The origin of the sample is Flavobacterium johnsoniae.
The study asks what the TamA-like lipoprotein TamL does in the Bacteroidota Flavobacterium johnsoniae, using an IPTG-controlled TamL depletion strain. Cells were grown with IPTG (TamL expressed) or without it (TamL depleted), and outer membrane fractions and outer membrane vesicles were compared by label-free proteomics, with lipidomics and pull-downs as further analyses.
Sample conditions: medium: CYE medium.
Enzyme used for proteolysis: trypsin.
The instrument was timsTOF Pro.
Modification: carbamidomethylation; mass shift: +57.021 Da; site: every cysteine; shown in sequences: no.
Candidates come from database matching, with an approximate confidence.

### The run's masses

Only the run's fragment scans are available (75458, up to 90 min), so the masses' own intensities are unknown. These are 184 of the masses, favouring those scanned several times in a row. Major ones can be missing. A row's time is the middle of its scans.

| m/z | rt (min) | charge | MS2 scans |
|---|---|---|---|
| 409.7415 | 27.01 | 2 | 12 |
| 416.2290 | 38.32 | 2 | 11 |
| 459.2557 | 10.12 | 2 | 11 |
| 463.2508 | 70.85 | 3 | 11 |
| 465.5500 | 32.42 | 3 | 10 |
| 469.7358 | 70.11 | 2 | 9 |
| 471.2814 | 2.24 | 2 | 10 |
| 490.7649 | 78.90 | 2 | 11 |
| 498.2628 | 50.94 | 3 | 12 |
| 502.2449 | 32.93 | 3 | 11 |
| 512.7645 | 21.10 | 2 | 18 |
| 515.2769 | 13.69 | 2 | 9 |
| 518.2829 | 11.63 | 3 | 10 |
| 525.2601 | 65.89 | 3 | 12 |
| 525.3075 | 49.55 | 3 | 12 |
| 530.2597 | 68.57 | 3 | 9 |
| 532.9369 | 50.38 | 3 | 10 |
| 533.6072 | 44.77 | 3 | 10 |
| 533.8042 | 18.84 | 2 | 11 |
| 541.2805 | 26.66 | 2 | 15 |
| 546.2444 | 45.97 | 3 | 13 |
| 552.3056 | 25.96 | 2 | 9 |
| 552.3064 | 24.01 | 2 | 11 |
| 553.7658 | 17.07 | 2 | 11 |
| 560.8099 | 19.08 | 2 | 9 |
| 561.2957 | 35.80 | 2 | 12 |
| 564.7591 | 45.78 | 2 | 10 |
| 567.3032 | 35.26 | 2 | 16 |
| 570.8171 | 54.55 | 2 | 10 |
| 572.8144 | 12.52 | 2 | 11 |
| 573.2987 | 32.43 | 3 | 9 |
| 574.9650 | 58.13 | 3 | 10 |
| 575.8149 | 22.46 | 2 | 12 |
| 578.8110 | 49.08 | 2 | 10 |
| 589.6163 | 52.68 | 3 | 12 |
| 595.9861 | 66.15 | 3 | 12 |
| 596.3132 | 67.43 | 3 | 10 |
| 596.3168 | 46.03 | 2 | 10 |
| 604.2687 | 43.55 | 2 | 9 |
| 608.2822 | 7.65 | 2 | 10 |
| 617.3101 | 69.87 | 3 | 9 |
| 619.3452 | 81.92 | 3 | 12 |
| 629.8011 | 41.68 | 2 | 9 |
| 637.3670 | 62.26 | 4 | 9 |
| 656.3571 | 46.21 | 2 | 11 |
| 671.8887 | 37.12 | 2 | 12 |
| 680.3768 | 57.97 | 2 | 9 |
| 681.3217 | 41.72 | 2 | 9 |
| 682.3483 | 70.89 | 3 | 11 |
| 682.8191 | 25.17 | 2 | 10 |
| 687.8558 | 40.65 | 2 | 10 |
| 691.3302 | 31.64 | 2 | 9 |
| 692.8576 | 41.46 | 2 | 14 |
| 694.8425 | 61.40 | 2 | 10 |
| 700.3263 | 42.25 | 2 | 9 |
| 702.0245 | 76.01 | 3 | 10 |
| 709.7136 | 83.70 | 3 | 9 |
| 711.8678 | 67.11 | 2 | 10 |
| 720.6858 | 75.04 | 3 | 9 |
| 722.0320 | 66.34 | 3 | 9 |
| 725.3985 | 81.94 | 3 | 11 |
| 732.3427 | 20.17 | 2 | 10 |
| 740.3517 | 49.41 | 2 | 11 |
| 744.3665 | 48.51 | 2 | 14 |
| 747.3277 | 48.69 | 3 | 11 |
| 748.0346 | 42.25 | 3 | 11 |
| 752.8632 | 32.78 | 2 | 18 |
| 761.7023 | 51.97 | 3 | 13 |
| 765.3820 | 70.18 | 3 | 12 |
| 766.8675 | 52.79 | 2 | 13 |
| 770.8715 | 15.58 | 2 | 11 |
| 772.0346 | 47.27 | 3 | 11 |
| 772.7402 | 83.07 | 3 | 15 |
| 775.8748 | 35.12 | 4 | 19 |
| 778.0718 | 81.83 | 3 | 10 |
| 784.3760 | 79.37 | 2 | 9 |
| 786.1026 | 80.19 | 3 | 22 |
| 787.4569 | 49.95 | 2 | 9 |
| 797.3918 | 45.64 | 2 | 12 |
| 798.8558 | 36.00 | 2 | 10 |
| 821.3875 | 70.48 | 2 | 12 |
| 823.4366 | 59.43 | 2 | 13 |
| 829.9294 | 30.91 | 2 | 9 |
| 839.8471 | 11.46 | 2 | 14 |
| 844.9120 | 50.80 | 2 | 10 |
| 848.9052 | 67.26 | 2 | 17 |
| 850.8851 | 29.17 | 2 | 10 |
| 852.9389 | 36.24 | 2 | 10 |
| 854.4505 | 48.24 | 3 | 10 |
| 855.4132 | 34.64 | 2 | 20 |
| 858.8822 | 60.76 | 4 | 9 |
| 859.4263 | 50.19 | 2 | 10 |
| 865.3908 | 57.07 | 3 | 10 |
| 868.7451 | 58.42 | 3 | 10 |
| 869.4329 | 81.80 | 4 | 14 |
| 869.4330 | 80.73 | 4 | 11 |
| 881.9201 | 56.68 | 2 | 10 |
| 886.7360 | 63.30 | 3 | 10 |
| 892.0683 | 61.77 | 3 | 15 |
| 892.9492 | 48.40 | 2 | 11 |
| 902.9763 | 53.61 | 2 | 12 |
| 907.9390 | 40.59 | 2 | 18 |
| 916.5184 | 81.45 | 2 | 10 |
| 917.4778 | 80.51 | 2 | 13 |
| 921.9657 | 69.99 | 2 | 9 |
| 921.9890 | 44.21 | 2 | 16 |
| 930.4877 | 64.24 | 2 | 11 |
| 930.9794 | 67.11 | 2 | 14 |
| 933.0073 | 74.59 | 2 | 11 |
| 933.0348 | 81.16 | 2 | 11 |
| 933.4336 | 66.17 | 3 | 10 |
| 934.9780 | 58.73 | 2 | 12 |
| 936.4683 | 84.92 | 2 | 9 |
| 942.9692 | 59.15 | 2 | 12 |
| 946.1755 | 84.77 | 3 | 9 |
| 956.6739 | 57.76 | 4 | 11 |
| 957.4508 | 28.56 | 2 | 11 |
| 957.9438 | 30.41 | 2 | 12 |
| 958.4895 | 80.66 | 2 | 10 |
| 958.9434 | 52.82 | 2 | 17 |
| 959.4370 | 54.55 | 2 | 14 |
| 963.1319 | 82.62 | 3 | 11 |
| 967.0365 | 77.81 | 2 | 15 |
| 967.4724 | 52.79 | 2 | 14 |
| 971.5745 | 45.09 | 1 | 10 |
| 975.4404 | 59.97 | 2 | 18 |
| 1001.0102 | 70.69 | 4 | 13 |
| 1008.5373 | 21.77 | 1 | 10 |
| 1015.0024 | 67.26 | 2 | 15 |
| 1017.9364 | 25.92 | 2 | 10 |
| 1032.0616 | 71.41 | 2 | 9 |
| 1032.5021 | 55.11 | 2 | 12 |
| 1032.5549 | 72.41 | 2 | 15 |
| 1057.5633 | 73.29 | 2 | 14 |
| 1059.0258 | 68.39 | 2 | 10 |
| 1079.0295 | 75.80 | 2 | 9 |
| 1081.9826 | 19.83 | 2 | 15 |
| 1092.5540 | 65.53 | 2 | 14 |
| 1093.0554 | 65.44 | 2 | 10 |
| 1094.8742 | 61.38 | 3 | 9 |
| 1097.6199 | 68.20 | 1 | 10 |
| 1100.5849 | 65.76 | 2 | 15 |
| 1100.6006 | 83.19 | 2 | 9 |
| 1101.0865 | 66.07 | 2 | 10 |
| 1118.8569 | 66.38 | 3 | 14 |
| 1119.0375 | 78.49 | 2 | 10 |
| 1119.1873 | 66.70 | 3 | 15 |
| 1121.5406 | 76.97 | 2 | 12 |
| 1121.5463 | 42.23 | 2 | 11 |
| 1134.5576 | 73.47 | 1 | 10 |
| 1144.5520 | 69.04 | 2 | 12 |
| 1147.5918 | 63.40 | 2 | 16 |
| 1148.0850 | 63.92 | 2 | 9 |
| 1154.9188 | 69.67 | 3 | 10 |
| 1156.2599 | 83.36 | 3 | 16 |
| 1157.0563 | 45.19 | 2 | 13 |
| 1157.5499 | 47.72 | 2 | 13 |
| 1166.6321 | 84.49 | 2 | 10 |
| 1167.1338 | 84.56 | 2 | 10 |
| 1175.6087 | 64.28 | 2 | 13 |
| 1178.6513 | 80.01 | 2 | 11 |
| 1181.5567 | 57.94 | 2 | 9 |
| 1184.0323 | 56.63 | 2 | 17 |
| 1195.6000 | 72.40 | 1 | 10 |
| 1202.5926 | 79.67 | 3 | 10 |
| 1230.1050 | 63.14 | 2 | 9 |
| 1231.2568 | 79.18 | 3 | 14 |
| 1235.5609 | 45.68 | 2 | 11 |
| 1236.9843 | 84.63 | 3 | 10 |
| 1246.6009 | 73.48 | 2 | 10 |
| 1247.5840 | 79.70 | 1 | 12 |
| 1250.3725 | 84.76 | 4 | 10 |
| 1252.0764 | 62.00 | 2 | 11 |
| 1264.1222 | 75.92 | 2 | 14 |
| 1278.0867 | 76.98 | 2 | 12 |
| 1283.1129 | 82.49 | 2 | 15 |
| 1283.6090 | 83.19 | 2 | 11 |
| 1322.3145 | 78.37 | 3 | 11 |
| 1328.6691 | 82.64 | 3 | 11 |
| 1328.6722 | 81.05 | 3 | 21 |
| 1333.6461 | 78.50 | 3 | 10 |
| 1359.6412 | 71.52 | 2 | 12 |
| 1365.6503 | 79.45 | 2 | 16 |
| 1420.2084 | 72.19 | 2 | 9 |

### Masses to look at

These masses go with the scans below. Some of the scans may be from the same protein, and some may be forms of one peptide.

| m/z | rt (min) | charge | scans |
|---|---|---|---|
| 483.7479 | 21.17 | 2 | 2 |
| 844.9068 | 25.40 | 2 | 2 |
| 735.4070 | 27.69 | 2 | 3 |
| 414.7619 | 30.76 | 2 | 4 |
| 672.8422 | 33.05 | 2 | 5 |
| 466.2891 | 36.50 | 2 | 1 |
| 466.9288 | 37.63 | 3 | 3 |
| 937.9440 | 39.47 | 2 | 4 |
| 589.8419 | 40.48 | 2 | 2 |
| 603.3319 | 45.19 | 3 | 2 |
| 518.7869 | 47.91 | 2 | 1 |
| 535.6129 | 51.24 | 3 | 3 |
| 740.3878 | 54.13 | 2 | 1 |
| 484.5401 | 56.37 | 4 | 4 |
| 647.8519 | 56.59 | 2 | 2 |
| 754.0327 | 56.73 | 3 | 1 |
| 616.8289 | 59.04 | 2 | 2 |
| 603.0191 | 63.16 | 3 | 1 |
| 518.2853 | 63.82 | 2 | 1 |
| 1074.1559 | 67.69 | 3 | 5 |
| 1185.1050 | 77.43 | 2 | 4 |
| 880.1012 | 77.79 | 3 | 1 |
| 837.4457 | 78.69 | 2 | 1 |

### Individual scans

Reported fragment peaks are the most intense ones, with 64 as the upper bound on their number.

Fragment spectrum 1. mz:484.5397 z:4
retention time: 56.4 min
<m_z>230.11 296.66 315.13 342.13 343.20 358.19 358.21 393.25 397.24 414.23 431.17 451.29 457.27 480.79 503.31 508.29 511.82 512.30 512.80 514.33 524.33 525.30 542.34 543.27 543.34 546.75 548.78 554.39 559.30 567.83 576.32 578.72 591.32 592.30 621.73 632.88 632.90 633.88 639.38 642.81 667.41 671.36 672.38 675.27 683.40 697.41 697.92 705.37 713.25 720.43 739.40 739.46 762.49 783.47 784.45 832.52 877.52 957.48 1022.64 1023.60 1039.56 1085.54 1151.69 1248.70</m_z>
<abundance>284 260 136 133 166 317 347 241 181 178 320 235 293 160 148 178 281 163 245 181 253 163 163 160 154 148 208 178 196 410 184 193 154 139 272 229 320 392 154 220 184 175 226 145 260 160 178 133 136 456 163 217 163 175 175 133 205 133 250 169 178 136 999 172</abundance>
Assignments: y10 (1151.69) | y10-NH3++ (567.83) | y3 (358.21) | y9++ (511.82) | b5-H2O (524.33) | y9 (1022.64) | y11++ (632.88) | y6 (739.46) | a5 (514.33) | ALQT internal (414.23) | y12++ 13C (697.92) | b6 (671.36) | b7 (784.45) | LQT internal (343.20) | b5-NH3 (525.30) | b5 (542.34) | y12++ (697.41) | y9-NH3++ (503.31)
Proposed peptide: KALQTELEGLLRPKPNK (prob. 90%)
Source protein: Surface antigen (D15) (Fjoh_1900, A5FIP1)

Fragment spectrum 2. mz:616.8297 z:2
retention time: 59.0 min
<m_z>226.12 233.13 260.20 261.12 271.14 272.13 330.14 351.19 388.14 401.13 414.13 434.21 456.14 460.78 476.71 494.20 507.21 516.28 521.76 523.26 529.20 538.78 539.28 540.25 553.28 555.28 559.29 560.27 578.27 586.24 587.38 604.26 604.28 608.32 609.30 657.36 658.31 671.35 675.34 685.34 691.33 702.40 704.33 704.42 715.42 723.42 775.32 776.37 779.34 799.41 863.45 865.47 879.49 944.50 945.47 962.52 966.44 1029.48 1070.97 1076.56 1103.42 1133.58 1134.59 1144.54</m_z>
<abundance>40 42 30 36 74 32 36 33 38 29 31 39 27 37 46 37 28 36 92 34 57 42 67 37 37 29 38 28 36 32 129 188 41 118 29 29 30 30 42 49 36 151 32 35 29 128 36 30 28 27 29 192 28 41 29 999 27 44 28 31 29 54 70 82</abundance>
Assignments: y8 (962.52) | y7 (865.47) | PYDLD internal (604.26) | y6 (702.40) | y5 (587.38) | prec-NH3++ (608.32) | b3 (271.14) | y10 13C (1134.59) | y10 (1133.58) | PY-CO internal (233.13) | y9++ (538.78) | y8-H2O (944.50) | PY internal (261.12) | y9 (1076.56) | y2 (260.20) | YDLD internal (507.21)
Proposed peptide: VGNPYDLDVIK (prob. 99%)
Source protein: Surface antigen (D15) (Fjoh_1900, A5FIP1)

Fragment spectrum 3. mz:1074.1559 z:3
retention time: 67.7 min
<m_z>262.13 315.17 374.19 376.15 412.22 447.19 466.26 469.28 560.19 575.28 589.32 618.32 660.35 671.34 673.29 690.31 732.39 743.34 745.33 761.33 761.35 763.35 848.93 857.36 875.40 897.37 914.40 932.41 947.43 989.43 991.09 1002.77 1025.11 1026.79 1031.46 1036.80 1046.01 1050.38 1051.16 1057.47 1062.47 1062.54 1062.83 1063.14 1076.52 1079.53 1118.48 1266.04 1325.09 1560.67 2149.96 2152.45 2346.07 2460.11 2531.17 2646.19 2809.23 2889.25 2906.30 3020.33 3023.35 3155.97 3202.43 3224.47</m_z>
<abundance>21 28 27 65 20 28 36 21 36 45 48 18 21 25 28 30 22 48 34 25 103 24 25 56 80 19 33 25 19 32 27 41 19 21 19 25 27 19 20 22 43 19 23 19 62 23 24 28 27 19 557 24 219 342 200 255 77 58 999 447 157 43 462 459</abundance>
Assignments: y26 (2906.30) | y27 (3020.33) | y22 (2460.11) | y24 (2646.19) | y21 (2346.07) | y23 (2531.17) | b7 (761.35) | b8 (875.40) | y25 (2809.23) | PYD internal (376.15) | y26-NH3 (2889.25) | b7-H2O (743.34) | b5 (575.28) | y4 (466.26) | b9-H2O (914.40) | b10 (989.43) | b6 (690.31) | PYDA internal (447.19) | b6-NH3 (673.29) | b3 (315.17) | b9 (932.41) | b11 (1118.48) | b4 (412.22)
Proposed peptide: LSNPYDANGGEEDYLGANVYHTNPYFATK (prob. 90%)
Source protein: SusC-like TonB-dependent receptor (Fjoh_2711, A5FGE4)

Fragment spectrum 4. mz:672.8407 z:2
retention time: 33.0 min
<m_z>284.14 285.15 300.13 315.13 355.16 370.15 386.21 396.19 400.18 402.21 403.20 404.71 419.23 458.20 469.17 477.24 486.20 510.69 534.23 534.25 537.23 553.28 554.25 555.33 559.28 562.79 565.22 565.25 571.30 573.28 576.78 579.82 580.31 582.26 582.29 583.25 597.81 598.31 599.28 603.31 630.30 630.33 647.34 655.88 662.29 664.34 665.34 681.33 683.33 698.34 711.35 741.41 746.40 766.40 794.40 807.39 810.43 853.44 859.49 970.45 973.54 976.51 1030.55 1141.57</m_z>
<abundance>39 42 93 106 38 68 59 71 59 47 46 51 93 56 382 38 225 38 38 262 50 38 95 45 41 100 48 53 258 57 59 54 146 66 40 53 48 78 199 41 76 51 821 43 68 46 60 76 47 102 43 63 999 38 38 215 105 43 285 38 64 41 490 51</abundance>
Assignments: y7 (746.40) | y6 (647.34) | y10 (1030.55) | b5-NH3 (469.17) | y8 (859.49) | y5 (534.25) | y11-NH3++ (571.30) | b5 (486.20) | b6 (599.28) | b3 (315.13) | b7 (698.34) | QGN internal (300.13) | y4 (419.23) | b7-NH3 (681.33) | b6-NH3 (582.26) | y9 (973.54) | y11++ (579.82) | y11-NH3 (1141.57) | y4-NH3 (402.21) | b8-NH3 (794.40)
Proposed peptide: DAQGNIVLDTNGK (prob. 99%)
Source protein: SusC-like TonB-dependent receptor (Fjoh_2711, A5FGE4)

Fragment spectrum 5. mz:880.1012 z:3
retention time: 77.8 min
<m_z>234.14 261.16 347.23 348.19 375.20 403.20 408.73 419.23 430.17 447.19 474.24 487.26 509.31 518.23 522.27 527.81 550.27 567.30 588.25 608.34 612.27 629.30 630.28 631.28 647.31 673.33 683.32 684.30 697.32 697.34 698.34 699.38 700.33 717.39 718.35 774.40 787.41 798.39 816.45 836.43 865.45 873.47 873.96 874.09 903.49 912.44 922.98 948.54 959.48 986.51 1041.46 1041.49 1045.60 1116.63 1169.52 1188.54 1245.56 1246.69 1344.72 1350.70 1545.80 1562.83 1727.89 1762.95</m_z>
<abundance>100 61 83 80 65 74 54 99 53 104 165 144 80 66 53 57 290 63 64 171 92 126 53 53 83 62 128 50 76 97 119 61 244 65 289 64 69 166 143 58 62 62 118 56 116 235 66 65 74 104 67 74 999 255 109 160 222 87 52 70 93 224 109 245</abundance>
Assignments: y4 (550.27) | y7 (912.44) | y10 (1245.56) | y6 (798.39) | y9 (1188.54) | b7 (816.45) | b8 (903.49) | b9-H2O (986.51) | y5 (697.34) | b11 (1246.69) | y8 (1041.49) | y3 (403.20) | b6 (717.39) | b6-H2O (699.38) | prec-H2O+++ (874.09) | b7++ (408.73)
Proposed peptide: TLKPYNVSTIEFGFENTFFNNR (prob. 99%)
Source protein: SusC-like TonB-dependent receptor (Fjoh_2711, A5FGE4)

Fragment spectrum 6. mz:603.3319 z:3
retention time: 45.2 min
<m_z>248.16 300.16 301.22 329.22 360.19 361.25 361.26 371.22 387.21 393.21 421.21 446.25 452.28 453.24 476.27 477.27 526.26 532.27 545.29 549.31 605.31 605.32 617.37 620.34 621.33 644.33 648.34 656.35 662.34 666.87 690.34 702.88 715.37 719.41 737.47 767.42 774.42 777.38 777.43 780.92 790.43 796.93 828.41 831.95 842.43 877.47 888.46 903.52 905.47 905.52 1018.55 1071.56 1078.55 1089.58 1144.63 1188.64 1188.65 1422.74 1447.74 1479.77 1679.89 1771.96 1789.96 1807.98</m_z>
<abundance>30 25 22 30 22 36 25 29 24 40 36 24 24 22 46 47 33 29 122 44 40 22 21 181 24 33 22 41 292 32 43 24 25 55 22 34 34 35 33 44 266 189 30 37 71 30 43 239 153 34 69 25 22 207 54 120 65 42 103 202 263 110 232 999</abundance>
Assignments: prec (1807.98) | y6 (662.34) | y7 (790.43) | y16 (1679.89) | y8 (903.52) | y10 (1089.58) | y14 (1479.77) | y15++ (796.93) | b6 (620.34) | b9 (905.47) | y10++ (545.29) | b14 (1447.74) | b10 (1018.55) | y11 (1188.65) | b7 (719.41) | y4 (476.27) | b5 (549.31) | b15++ (780.92) | b9-NH3 (888.46) | y13 (1422.74) | y5 (605.31) | y16-NH3++ (831.95) | y3 (361.25) | SLGY internal (421.21) | y6-H2O (644.33) | b13++ (666.87) | b3 (329.22) | y2 (248.16) | b5-NH3 (532.27) | b14-H2O++ (715.37) | y10-H2O (1071.56) | y7-NH3++ (387.21) | y12-H2O++ (621.33) | y13-H2O++ (702.88) | a3 (301.22) | b9++ (453.24)
Proposed peptide: KSLGYAVGEIKGEDLTK (prob. 50%); or KSLGYAVGELKGEDLTK (prob. 50%)
I/L variants: identical fragment masses.
Source protein: SusC-like TonB-dependent receptor (Fjoh_2711, A5FGE4)

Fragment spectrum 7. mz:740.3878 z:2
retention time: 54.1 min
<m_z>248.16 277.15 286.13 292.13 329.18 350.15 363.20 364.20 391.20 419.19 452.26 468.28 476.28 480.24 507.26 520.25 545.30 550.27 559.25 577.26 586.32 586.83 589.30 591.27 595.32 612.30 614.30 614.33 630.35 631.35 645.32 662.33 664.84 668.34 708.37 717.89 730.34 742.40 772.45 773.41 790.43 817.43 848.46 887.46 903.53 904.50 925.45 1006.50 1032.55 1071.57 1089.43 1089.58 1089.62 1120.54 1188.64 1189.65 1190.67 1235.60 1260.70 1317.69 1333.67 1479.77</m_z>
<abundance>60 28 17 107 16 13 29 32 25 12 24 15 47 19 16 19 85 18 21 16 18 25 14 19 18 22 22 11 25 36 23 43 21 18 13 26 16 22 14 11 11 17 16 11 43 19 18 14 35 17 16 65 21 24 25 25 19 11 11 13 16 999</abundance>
Assignments: prec (1479.77) | b3 (292.13) | y10++ (545.30) | y10 (1089.58) | y2 (248.16) | y4 (476.28) | y8 (903.53) | y6 (662.33) | y9 (1032.55) | y12++ (630.35) | b4 (391.20) | y11-NH3++ 13C (586.83) | y11 (1188.64) | y11 13C (1189.65) | y8++ (452.26) | y6-NH3 (645.32) | b6-H2O (559.25) | y11-NH3++ (586.32) | y10-H2O (1071.57) | b6 (577.26) | b13 (1333.67) | y7 (790.43) | y7-NH3 (773.41)
Proposed peptide: GYAVGEIKGEDLTK (prob. 50%); or GYAVGELKGEDLTK (prob. 50%)
I/L variants: identical fragment masses.
Source protein: SusC-like TonB-dependent receptor (Fjoh_2711, A5FGE4)

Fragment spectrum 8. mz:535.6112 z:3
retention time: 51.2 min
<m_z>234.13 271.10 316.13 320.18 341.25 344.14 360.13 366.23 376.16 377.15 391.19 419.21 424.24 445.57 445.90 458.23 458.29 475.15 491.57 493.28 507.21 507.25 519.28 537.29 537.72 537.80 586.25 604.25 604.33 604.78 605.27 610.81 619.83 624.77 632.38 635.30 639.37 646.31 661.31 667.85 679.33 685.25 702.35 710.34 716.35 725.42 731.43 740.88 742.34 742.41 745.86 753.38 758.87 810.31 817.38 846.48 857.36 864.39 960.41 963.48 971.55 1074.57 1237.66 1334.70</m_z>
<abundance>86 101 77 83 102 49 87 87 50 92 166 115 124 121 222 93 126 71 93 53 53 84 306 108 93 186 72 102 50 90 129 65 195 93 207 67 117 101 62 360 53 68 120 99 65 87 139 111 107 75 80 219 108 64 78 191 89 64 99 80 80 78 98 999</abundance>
Against scan 2, this peptide measures about 372.17 Da heavier. Shifted by that mass: that scan's y2 to 632.38 (y5 here), y6 to 1074.57 (y9 here), y7 to 1237.66 (y10 here), y8 to 1334.70 (y11 here).
Assignments: y11 (1334.70) | y11++ (667.85) | y4 (519.28) | y13++ (753.38) | y5 (632.38) | y7 (846.48) | y9++ (537.80) | y3 (391.19) | y6 (731.43) | y11+++ (445.57) | b7-NH3 (742.34) | y10 (1237.66) | b8-NH3 (857.36) | y6++ (366.23) | y9 (1074.57) | y10-NH3++ (610.81) | y12-NH3++ (716.35) | YDLD internal (507.21) | DLD internal (344.14)
Proposed peptide: VGNPYDLDVIKSER (prob. 99%)
Source protein: Surface antigen (D15) (Fjoh_1900, A5FIP1)

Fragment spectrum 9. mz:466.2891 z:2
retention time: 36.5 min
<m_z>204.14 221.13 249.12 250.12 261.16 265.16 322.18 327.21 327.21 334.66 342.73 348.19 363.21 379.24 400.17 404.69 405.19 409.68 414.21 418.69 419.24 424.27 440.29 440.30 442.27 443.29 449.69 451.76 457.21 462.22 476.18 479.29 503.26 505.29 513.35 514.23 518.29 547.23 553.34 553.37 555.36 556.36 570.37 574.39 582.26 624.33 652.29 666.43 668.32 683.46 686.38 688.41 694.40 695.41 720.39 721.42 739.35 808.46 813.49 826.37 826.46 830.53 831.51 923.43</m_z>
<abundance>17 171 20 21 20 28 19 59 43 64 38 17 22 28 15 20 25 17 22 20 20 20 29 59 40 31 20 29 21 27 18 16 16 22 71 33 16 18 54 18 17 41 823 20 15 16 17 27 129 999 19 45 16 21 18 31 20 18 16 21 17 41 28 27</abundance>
Assignments: y6 (683.46) | y5 (570.37) | a2 (221.13) | y4 (513.35) | LGLR internal (440.30) | y5-NH3 (553.34) | b6 (688.41) | GLR internal (327.21) | y7 (830.53) | y6-NH3 (666.43) | b2 (249.12) | b4 (419.24) | GLRP internal (424.27) | y7-NH3 (813.49)
Proposed peptide: TFLGLRPK (prob. 99%)
Source protein: Surface antigen (D15) (Fjoh_1900, A5FIP1)
Likely interfering peptide: IDKYVTFAPSAPGHDSR/4 at m/z 465.99, with y4 (514.23) | y6 (668.32) | b6 (720.39) | y7 (739.35) | y9 (923.43)

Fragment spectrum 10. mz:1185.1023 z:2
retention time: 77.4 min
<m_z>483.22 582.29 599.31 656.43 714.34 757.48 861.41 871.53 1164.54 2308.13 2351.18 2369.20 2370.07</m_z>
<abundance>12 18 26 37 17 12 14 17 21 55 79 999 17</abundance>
Assignments: prec (2369.20) | y6 (656.43) | b7 (599.31) | b7-NH3 (582.29) | b8 (714.34) | y8 (871.53) | b9 (861.41) | b6-NH3 (483.22) | y7 (757.48)
Proposed peptide: NGTGIGVDFSTNSTFNTPVSLLK (prob. 90%)
Source protein: SusC-like TonB-dependent receptor (Fjoh_2711, A5FGE4)

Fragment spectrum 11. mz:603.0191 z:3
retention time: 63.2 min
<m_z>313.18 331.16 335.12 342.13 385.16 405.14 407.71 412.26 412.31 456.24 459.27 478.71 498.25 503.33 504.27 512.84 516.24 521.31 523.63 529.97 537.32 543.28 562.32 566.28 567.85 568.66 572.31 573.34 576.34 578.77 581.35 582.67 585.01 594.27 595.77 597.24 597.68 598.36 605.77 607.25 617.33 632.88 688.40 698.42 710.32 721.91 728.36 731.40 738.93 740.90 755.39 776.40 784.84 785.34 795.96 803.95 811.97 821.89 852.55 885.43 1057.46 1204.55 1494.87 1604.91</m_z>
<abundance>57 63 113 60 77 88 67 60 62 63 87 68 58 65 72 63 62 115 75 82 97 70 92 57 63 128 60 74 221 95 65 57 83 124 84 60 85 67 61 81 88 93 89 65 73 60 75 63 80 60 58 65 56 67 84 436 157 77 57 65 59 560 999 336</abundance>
Assignments: y13 (1494.87) | y14-H2O (1604.91) | y10++ (576.34) | y14++ (811.97) | y11++ (632.88) | y12-H2O++ (688.40) | y13-H2O++ (738.93) | b5 (543.28) | b3 (313.18) | y7 (852.55)
Proposed peptide: ALQTELEGLLRPKPNK (prob. 90%)
Source protein: Surface antigen (D15) (Fjoh_1900, A5FIP1)

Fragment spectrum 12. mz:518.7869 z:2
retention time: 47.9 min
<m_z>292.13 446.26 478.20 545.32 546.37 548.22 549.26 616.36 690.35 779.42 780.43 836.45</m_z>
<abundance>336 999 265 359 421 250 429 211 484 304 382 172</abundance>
Assignments: y4 (446.26) | y5 (545.32) | GYA internal (292.13) | y7 (779.42) | y6 (616.36) | y8 (836.45)
Proposed peptide: SLGYAVGEIK (prob. 50%); or SLGYAVGELK (prob. 50%)
I/L variants: identical fragment masses.
Source protein: SusC-like TonB-dependent receptor (Fjoh_2711, A5FGE4)

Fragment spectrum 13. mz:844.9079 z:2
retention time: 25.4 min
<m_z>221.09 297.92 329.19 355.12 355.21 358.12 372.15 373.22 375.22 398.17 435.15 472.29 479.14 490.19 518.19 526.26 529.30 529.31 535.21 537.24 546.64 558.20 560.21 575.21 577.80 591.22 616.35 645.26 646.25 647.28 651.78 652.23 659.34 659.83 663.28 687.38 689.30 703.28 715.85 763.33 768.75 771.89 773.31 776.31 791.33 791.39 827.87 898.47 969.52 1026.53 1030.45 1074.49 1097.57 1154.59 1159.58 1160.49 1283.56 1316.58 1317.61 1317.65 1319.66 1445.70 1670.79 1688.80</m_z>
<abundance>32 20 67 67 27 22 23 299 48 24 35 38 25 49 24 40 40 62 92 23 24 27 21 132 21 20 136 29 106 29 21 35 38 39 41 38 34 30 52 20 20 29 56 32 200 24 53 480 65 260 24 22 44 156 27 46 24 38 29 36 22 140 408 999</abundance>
Assignments: prec (1688.80) | y9 (898.47) | y3 (373.22) | y11 (1026.53) | b8 (791.33) | y13 (1154.59) | y15 (1445.70) | y6 (616.35) | b5-NH3 (575.21) | b6-NH3 (646.25) | b4 (535.21) | b3-NH3 (355.12) | y10 (969.52) | y5 (529.31) | b8-H2O (773.31) | b12 (1160.49) | y12 (1097.57) | b6 (663.28) | PNASGV internal (526.26) | y4 (472.29) | b14 (1316.58) | y14++ (659.34) | y7 (687.38) | y14 (1317.65) | YG internal (221.09) | b7-NH3 (703.28) | b6-H2O (645.26) | y3-H2O (355.21) | b4-NH3 (518.19) | b3 (372.15) | y13++ (577.80) | a8 (763.33)
Proposed peptide: QDQYGAGAPNASGVPTR (prob. 99%)
Source protein: SusC-like TonB-dependent receptor (Fjoh_2711, A5FGE4)

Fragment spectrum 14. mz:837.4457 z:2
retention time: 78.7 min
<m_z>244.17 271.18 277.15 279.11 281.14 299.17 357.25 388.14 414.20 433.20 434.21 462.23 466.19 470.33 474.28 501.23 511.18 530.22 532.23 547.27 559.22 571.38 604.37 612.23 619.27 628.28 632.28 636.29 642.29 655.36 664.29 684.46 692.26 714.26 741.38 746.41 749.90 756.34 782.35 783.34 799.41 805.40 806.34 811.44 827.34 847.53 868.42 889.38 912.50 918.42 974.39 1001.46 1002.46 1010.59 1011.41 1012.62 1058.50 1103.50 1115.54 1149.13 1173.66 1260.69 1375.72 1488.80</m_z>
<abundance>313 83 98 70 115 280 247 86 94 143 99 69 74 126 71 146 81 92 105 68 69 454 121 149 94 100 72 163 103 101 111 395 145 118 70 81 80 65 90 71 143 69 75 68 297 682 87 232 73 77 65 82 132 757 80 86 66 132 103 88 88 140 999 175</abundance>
Assignments: y11 (1375.72) | y8 (1010.59) | y7 (847.53) | y5 (571.38) | y6 (684.46) | y2 (244.17) | b7 (827.34) | b3 (299.17) | y3 (357.25) | y12 (1488.80) | a6 (636.29) | b5 (501.23) | y10 (1260.69) | b9 (1103.50) | y4 (470.33) | b6 (664.29) | b4 (414.20) | y9 (1173.66) | a3 (271.18)
Proposed peptide: NALDSYYYLTLLPK (prob. 99%)
Source protein: Surface antigen (D15) (Fjoh_1900, A5FIP1)

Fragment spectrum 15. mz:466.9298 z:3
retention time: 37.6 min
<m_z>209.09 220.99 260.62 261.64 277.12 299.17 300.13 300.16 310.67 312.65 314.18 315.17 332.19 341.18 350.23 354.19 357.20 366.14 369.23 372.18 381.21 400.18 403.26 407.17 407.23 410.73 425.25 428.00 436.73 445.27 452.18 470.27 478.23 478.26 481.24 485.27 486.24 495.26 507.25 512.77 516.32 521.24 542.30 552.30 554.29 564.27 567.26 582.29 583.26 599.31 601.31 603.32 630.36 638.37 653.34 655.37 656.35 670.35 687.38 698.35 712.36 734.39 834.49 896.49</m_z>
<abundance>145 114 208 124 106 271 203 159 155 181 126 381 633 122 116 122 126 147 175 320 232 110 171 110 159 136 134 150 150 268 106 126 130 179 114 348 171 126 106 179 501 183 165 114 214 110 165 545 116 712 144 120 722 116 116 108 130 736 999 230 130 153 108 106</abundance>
Assignments: y7 (687.38) | y7-NH3 (670.35) | y6 (630.36) | b5 (599.31) | y3 (332.19) | b5-NH3 (582.29) | y5 (516.32) | y3-NH3 (315.17) | b4 (485.27) | b3 (372.18) | NAL internal (299.17) | y4 (445.27) | b5++ (300.16) | y3-H2O (314.18)
Proposed peptide: NKEINLGNALQGK (prob. 99%)
Source protein: SusC-like TonB-dependent receptor (Fjoh_2711, A5FGE4)

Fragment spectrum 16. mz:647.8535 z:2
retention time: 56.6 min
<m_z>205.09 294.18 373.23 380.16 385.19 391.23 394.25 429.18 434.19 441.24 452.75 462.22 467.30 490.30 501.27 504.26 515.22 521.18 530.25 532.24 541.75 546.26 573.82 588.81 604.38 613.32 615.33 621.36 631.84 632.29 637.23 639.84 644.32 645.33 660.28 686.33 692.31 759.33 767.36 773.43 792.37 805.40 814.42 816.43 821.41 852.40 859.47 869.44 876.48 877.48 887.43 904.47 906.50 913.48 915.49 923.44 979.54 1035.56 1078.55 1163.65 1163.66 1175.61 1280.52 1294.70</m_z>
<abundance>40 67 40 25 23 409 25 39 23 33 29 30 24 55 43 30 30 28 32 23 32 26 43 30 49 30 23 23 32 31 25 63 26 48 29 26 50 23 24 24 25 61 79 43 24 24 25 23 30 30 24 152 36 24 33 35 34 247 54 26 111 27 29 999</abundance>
Assignments: prec (1294.70) | y3 (391.23) | y9 (1035.56) | b8 (904.47) | y10 (1163.66) | y2 (294.18) | b7 (805.40) | y4 (490.30) | b9++ (501.27) | y10-NH3++ (573.82) | y3-H2O (373.23) | a8 13C (877.48) | a8 (876.48)
Proposed peptide: MKGNNFIVPFK (prob. 99%)
Source protein: SusC-like TonB-dependent receptor (Fjoh_2711, A5FGE4)

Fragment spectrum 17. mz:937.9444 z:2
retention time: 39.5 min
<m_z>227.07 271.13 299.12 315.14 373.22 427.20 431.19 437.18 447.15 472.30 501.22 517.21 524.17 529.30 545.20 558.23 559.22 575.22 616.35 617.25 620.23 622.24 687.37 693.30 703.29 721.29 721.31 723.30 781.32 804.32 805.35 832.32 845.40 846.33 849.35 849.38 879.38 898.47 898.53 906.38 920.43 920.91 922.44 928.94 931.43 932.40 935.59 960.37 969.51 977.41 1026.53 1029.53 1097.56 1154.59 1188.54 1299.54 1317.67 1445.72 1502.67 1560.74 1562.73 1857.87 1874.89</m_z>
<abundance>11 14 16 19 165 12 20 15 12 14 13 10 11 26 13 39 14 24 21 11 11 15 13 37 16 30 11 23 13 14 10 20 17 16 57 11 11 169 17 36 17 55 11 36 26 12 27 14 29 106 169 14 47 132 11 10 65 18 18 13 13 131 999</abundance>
Against scan 13, this peptide measures about 186.07 Da heavier. Recurring here: that scan's y7, y9, y10, y11, y12, y13, y14 and y15. Moved by the same mass: scan 13's b3 to 558.23 (b4 here), b4 to 721.29 (b5 here), b6 to 849.35 (b7 here), b8 to 977.41 (b9 here), b14 to 1502.67 (b15 here).
Assignments: prec (1874.89) | y11 (1026.53) | y9 (898.47) | y3 (373.22) | y13 (1154.59) | b9 (977.41) | y14 (1317.67) | b7 (849.35) | y12 (1097.56) | b4 (558.23) | a5 (693.30) | b8 (906.38) | prec-H2O++ (928.94) | b5 (721.29) | y10 (969.51) | y5 (529.30) | y6 (616.35) | b7-NH3 (832.32) | b2 (315.14) | y15 (1445.72) | b15 (1502.67) | b5-H2O (703.29) | y4 (472.30) | b9-NH3 (960.37) | y16 (1560.74) | y7 (687.37)
Proposed peptide: WQDQYGAGAPNASGVPTR (prob. 99%)
Source protein: SusC-like TonB-dependent receptor (Fjoh_2711, A5FGE4)

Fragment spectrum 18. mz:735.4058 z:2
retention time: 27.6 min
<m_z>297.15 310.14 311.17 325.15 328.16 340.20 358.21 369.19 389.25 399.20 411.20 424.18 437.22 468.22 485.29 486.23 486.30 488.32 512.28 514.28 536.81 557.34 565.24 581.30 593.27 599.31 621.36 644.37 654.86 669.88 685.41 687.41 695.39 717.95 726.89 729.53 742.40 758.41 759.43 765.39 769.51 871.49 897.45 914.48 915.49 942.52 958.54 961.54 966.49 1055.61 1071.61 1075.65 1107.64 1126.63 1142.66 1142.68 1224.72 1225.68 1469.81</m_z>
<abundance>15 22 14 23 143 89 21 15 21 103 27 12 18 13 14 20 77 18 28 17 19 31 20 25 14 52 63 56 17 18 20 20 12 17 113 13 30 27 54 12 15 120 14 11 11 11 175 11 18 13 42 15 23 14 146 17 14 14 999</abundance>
Assignments: y9 (958.54) | y11 (1142.66) | b3 (328.16) | y8 (871.49) | prec-NH3++ (726.89) | b4 (399.20) | PNK internal (340.20) | y4 (486.30) | y12++ (621.36) | y6 (644.37) | b6 (599.31) | y10 (1071.61) | y5 (557.34) | b5 (512.28) | y7 (758.41) | b6-H2O (581.30) | y3 (389.25) | y13-NH3++ (669.88) | b10-H2O (966.49)
Proposed peptide: NNVALSLNSAPNKK (prob. 99%)
Source protein: SusC-like TonB-dependent receptor (Fjoh_2711, A5FGE4)

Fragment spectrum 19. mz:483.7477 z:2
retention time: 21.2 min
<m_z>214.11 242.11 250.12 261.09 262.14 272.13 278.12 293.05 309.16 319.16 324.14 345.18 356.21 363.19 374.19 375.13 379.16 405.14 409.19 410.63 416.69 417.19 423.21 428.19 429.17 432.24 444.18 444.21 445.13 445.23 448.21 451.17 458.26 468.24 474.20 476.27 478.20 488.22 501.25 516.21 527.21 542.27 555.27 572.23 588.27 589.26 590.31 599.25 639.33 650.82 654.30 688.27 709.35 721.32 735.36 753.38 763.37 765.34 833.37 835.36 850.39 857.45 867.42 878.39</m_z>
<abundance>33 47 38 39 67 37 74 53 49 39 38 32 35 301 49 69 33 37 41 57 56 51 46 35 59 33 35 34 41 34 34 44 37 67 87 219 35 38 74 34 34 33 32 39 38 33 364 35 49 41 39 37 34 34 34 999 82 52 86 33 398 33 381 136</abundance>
Assignments: y6 (753.38) | y7-NH3 (850.39) | y7 (867.42) | y5 (590.31) | y3 (363.19) | y4 (476.27) | b4-NH3 (474.20) | y2 (262.14) | y4-H2O (458.26) | NITD internal (444.21) | y6-H2O (735.36) | b2 (214.11) | y3-H2O (345.18)
Proposed peptide: VNYNITDK (prob. 99%)
Source protein: SusC-like TonB-dependent receptor (Fjoh_2711, A5FGE4)

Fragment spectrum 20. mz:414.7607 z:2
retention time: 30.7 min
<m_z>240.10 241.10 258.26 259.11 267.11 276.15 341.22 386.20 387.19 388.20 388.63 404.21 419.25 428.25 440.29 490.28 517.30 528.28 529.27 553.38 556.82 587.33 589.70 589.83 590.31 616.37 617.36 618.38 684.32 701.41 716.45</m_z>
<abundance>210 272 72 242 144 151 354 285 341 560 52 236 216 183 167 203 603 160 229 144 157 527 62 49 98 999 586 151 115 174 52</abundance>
Assignments: y5 (616.37) | y4 (517.30) | VLQ internal (341.22) | y3-NH3 (387.19) | y3-H2O (386.20) | y3 (404.21) | VVLQ internal (440.29) | y2 (276.15) | b5 (553.38)
Proposed peptide: LVVLQEK (prob. 95%)
Source protein: SusC-like TonB-dependent receptor (Fjoh_2711, A5FGE4)

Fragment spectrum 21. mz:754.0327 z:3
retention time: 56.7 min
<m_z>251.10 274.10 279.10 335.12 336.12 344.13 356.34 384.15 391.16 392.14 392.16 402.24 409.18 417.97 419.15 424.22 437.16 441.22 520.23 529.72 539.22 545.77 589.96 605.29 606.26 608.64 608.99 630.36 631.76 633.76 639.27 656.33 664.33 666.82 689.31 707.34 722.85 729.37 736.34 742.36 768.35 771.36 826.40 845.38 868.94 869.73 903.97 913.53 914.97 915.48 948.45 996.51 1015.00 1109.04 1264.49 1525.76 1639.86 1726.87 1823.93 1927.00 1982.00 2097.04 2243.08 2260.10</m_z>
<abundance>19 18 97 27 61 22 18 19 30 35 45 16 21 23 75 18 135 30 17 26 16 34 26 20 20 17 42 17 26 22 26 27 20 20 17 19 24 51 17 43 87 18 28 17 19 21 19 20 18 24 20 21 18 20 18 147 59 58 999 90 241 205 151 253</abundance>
Assignments: y17 (1823.93) | y19 (1982.00) | y20 (2097.04) | b4 (437.16) | b2 (279.10) | b4-H2O (419.15) | b3 (336.12) | y15 (1639.86) | y16 (1726.87) | y7 (826.40) | a2 (251.10) | y17-NH3++ (903.97)
Proposed peptide: YDGTPSLSLDGATRPYQAYGK (prob. 90%)
Source protein: SusC-like TonB-dependent receptor (Fjoh_2711, A5FGE4)

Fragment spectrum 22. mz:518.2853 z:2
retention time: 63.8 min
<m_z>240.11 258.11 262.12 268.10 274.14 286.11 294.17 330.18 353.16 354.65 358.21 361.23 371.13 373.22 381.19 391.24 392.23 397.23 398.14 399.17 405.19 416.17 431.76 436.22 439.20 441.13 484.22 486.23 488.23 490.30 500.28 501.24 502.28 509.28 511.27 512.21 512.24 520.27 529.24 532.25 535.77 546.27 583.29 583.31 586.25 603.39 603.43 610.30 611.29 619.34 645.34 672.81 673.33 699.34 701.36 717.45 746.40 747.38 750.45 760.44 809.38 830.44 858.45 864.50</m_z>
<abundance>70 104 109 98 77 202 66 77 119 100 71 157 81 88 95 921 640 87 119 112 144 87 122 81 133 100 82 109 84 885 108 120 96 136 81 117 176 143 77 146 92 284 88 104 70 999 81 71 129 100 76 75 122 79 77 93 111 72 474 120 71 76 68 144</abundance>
Against scan 16, the neutral mass is about 259.14 Da lighter. Recurring here: that scan's y3 and y4. Moved by the same mass: that scan's b7 to 546.27 (b5 here), b8 to 645.34 (b6 here).
Assignments: y5 (603.39) | y3 (391.24) | y4 (490.30) | y6 (750.45) | b5 (546.27) | b3 (286.11) | y7 (864.50) | prec-H2O++ (509.28) | NF internal (262.12) | b5-NH3 (529.24) | b6 (645.34)
Proposed peptide: GNNFIVPFK (prob. 99%)
Source protein: SusC-like TonB-dependent receptor (Fjoh_2711, A5FGE4)

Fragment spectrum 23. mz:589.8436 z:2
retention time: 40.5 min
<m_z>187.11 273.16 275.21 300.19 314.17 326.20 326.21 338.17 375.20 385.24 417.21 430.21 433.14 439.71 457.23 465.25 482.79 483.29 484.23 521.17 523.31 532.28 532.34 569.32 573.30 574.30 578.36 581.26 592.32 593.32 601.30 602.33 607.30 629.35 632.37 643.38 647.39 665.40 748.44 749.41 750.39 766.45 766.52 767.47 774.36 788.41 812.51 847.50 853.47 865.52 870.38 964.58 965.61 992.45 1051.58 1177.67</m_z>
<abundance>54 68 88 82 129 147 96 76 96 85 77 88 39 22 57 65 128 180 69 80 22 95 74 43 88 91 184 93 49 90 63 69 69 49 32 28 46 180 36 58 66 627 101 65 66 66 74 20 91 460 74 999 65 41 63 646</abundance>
Assignments: y9 (964.58) | y7 (766.45) | y8 (865.52) | y5 (578.36) | y6 (665.40) | b3 (314.17) | y9++ (482.79) | y2 (275.21) | y10++ (532.34) | y7-NH3 (749.41) | y6-H2O (647.39) | y7-H2O (748.44) | y10-H2O++ (523.31) | y8-H2O (847.50)
Proposed peptide: DVVVTSFGVKK (prob. 99%)
Source protein: SusC-like TonB-dependent receptor (Fjoh_2711, A5FGE4)

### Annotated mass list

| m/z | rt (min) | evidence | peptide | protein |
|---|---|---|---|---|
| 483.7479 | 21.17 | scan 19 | VNYNITDK | SusC-like TonB-dependent receptor (A5FGE4) |
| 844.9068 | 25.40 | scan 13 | QDQYGAGAPNASGVPTR | SusC-like TonB-dependent receptor (A5FGE4) |
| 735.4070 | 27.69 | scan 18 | NNVALSLNSAPNKK | SusC-like TonB-dependent receptor (A5FGE4) |
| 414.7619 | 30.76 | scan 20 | LVVLQEK | SusC-like TonB-dependent receptor (A5FGE4) |
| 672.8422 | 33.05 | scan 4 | DAQGNIVLDTNGK | SusC-like TonB-dependent receptor (A5FGE4) |
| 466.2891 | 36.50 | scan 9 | TFLGLRPK | Surface antigen (D15) (A5FIP1) |
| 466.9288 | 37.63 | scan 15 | NKEINLGNALQGK | SusC-like TonB-dependent receptor (A5FGE4) |
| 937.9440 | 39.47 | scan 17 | WQDQYGAGAPNASGVPTR | SusC-like TonB-dependent receptor (A5FGE4) |
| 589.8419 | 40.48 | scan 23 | DVVVTSFGVKK | SusC-like TonB-dependent receptor (A5FGE4) |
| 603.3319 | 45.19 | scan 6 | KSLGYAVGEIKGEDLTK (I or L uncertain) | SusC-like TonB-dependent receptor (A5FGE4) |
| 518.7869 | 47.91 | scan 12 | SLGYAVGEIK (I or L uncertain) | SusC-like TonB-dependent receptor (A5FGE4) |
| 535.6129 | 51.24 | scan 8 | VGNPYDLDVIKSER | Surface antigen (D15) (A5FIP1) |
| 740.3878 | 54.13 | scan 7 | GYAVGEIKGEDLTK (I or L uncertain) | SusC-like TonB-dependent receptor (A5FGE4) |
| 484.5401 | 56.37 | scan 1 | KALQTELEGLLRPKPNK | Surface antigen (D15) (A5FIP1) |
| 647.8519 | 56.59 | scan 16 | MKGNNFIVPFK | SusC-like TonB-dependent receptor (A5FGE4) |
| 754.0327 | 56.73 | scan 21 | YDGTPSLSLDGATRPYQAYGK | SusC-like TonB-dependent receptor (A5FGE4) |
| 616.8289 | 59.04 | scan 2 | VGNPYDLDVIK | Surface antigen (D15) (A5FIP1) |
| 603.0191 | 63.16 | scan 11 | ALQTELEGLLRPKPNK | Surface antigen (D15) (A5FIP1) |
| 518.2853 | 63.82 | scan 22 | GNNFIVPFK | SusC-like TonB-dependent receptor (A5FGE4) |
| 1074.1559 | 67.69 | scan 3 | LSNPYDANGGEEDYLGANVYHTNPYFATK | SusC-like TonB-dependent receptor (A5FGE4) |
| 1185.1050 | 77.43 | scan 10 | NGTGIGVDFSTNSTFNTPVSLLK | SusC-like TonB-dependent receptor (A5FGE4) |
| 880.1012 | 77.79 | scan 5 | TLKPYNVSTIEFGFENTFFNNR | SusC-like TonB-dependent receptor (A5FGE4) |
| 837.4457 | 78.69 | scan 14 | NALDSYYYLTLLPK | Surface antigen (D15) (A5FIP1) |

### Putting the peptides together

- Scans 1, 2, 8, 9, 11 and 14: 6 peptides of Surface antigen (D15) (Fjoh_1900, A5FIP1). These scans cover residues 58-82, 191-204 and 345-358 of its 772 residues.
- Scans 3, 4, 5, 6, 7, 10, 12, 13, 15, 16, 17, 18, 19, 20, 21, 22 and 23: 17 peptides of SusC-like TonB-dependent receptor (Fjoh_2711, A5FGE4). These scans cover residues 83-89, 106-116, 119-148, 251-291, 310-330, 379-392, 435-463, 480-487, 565-575, 704-725 and 837-849 of its 1032 residues.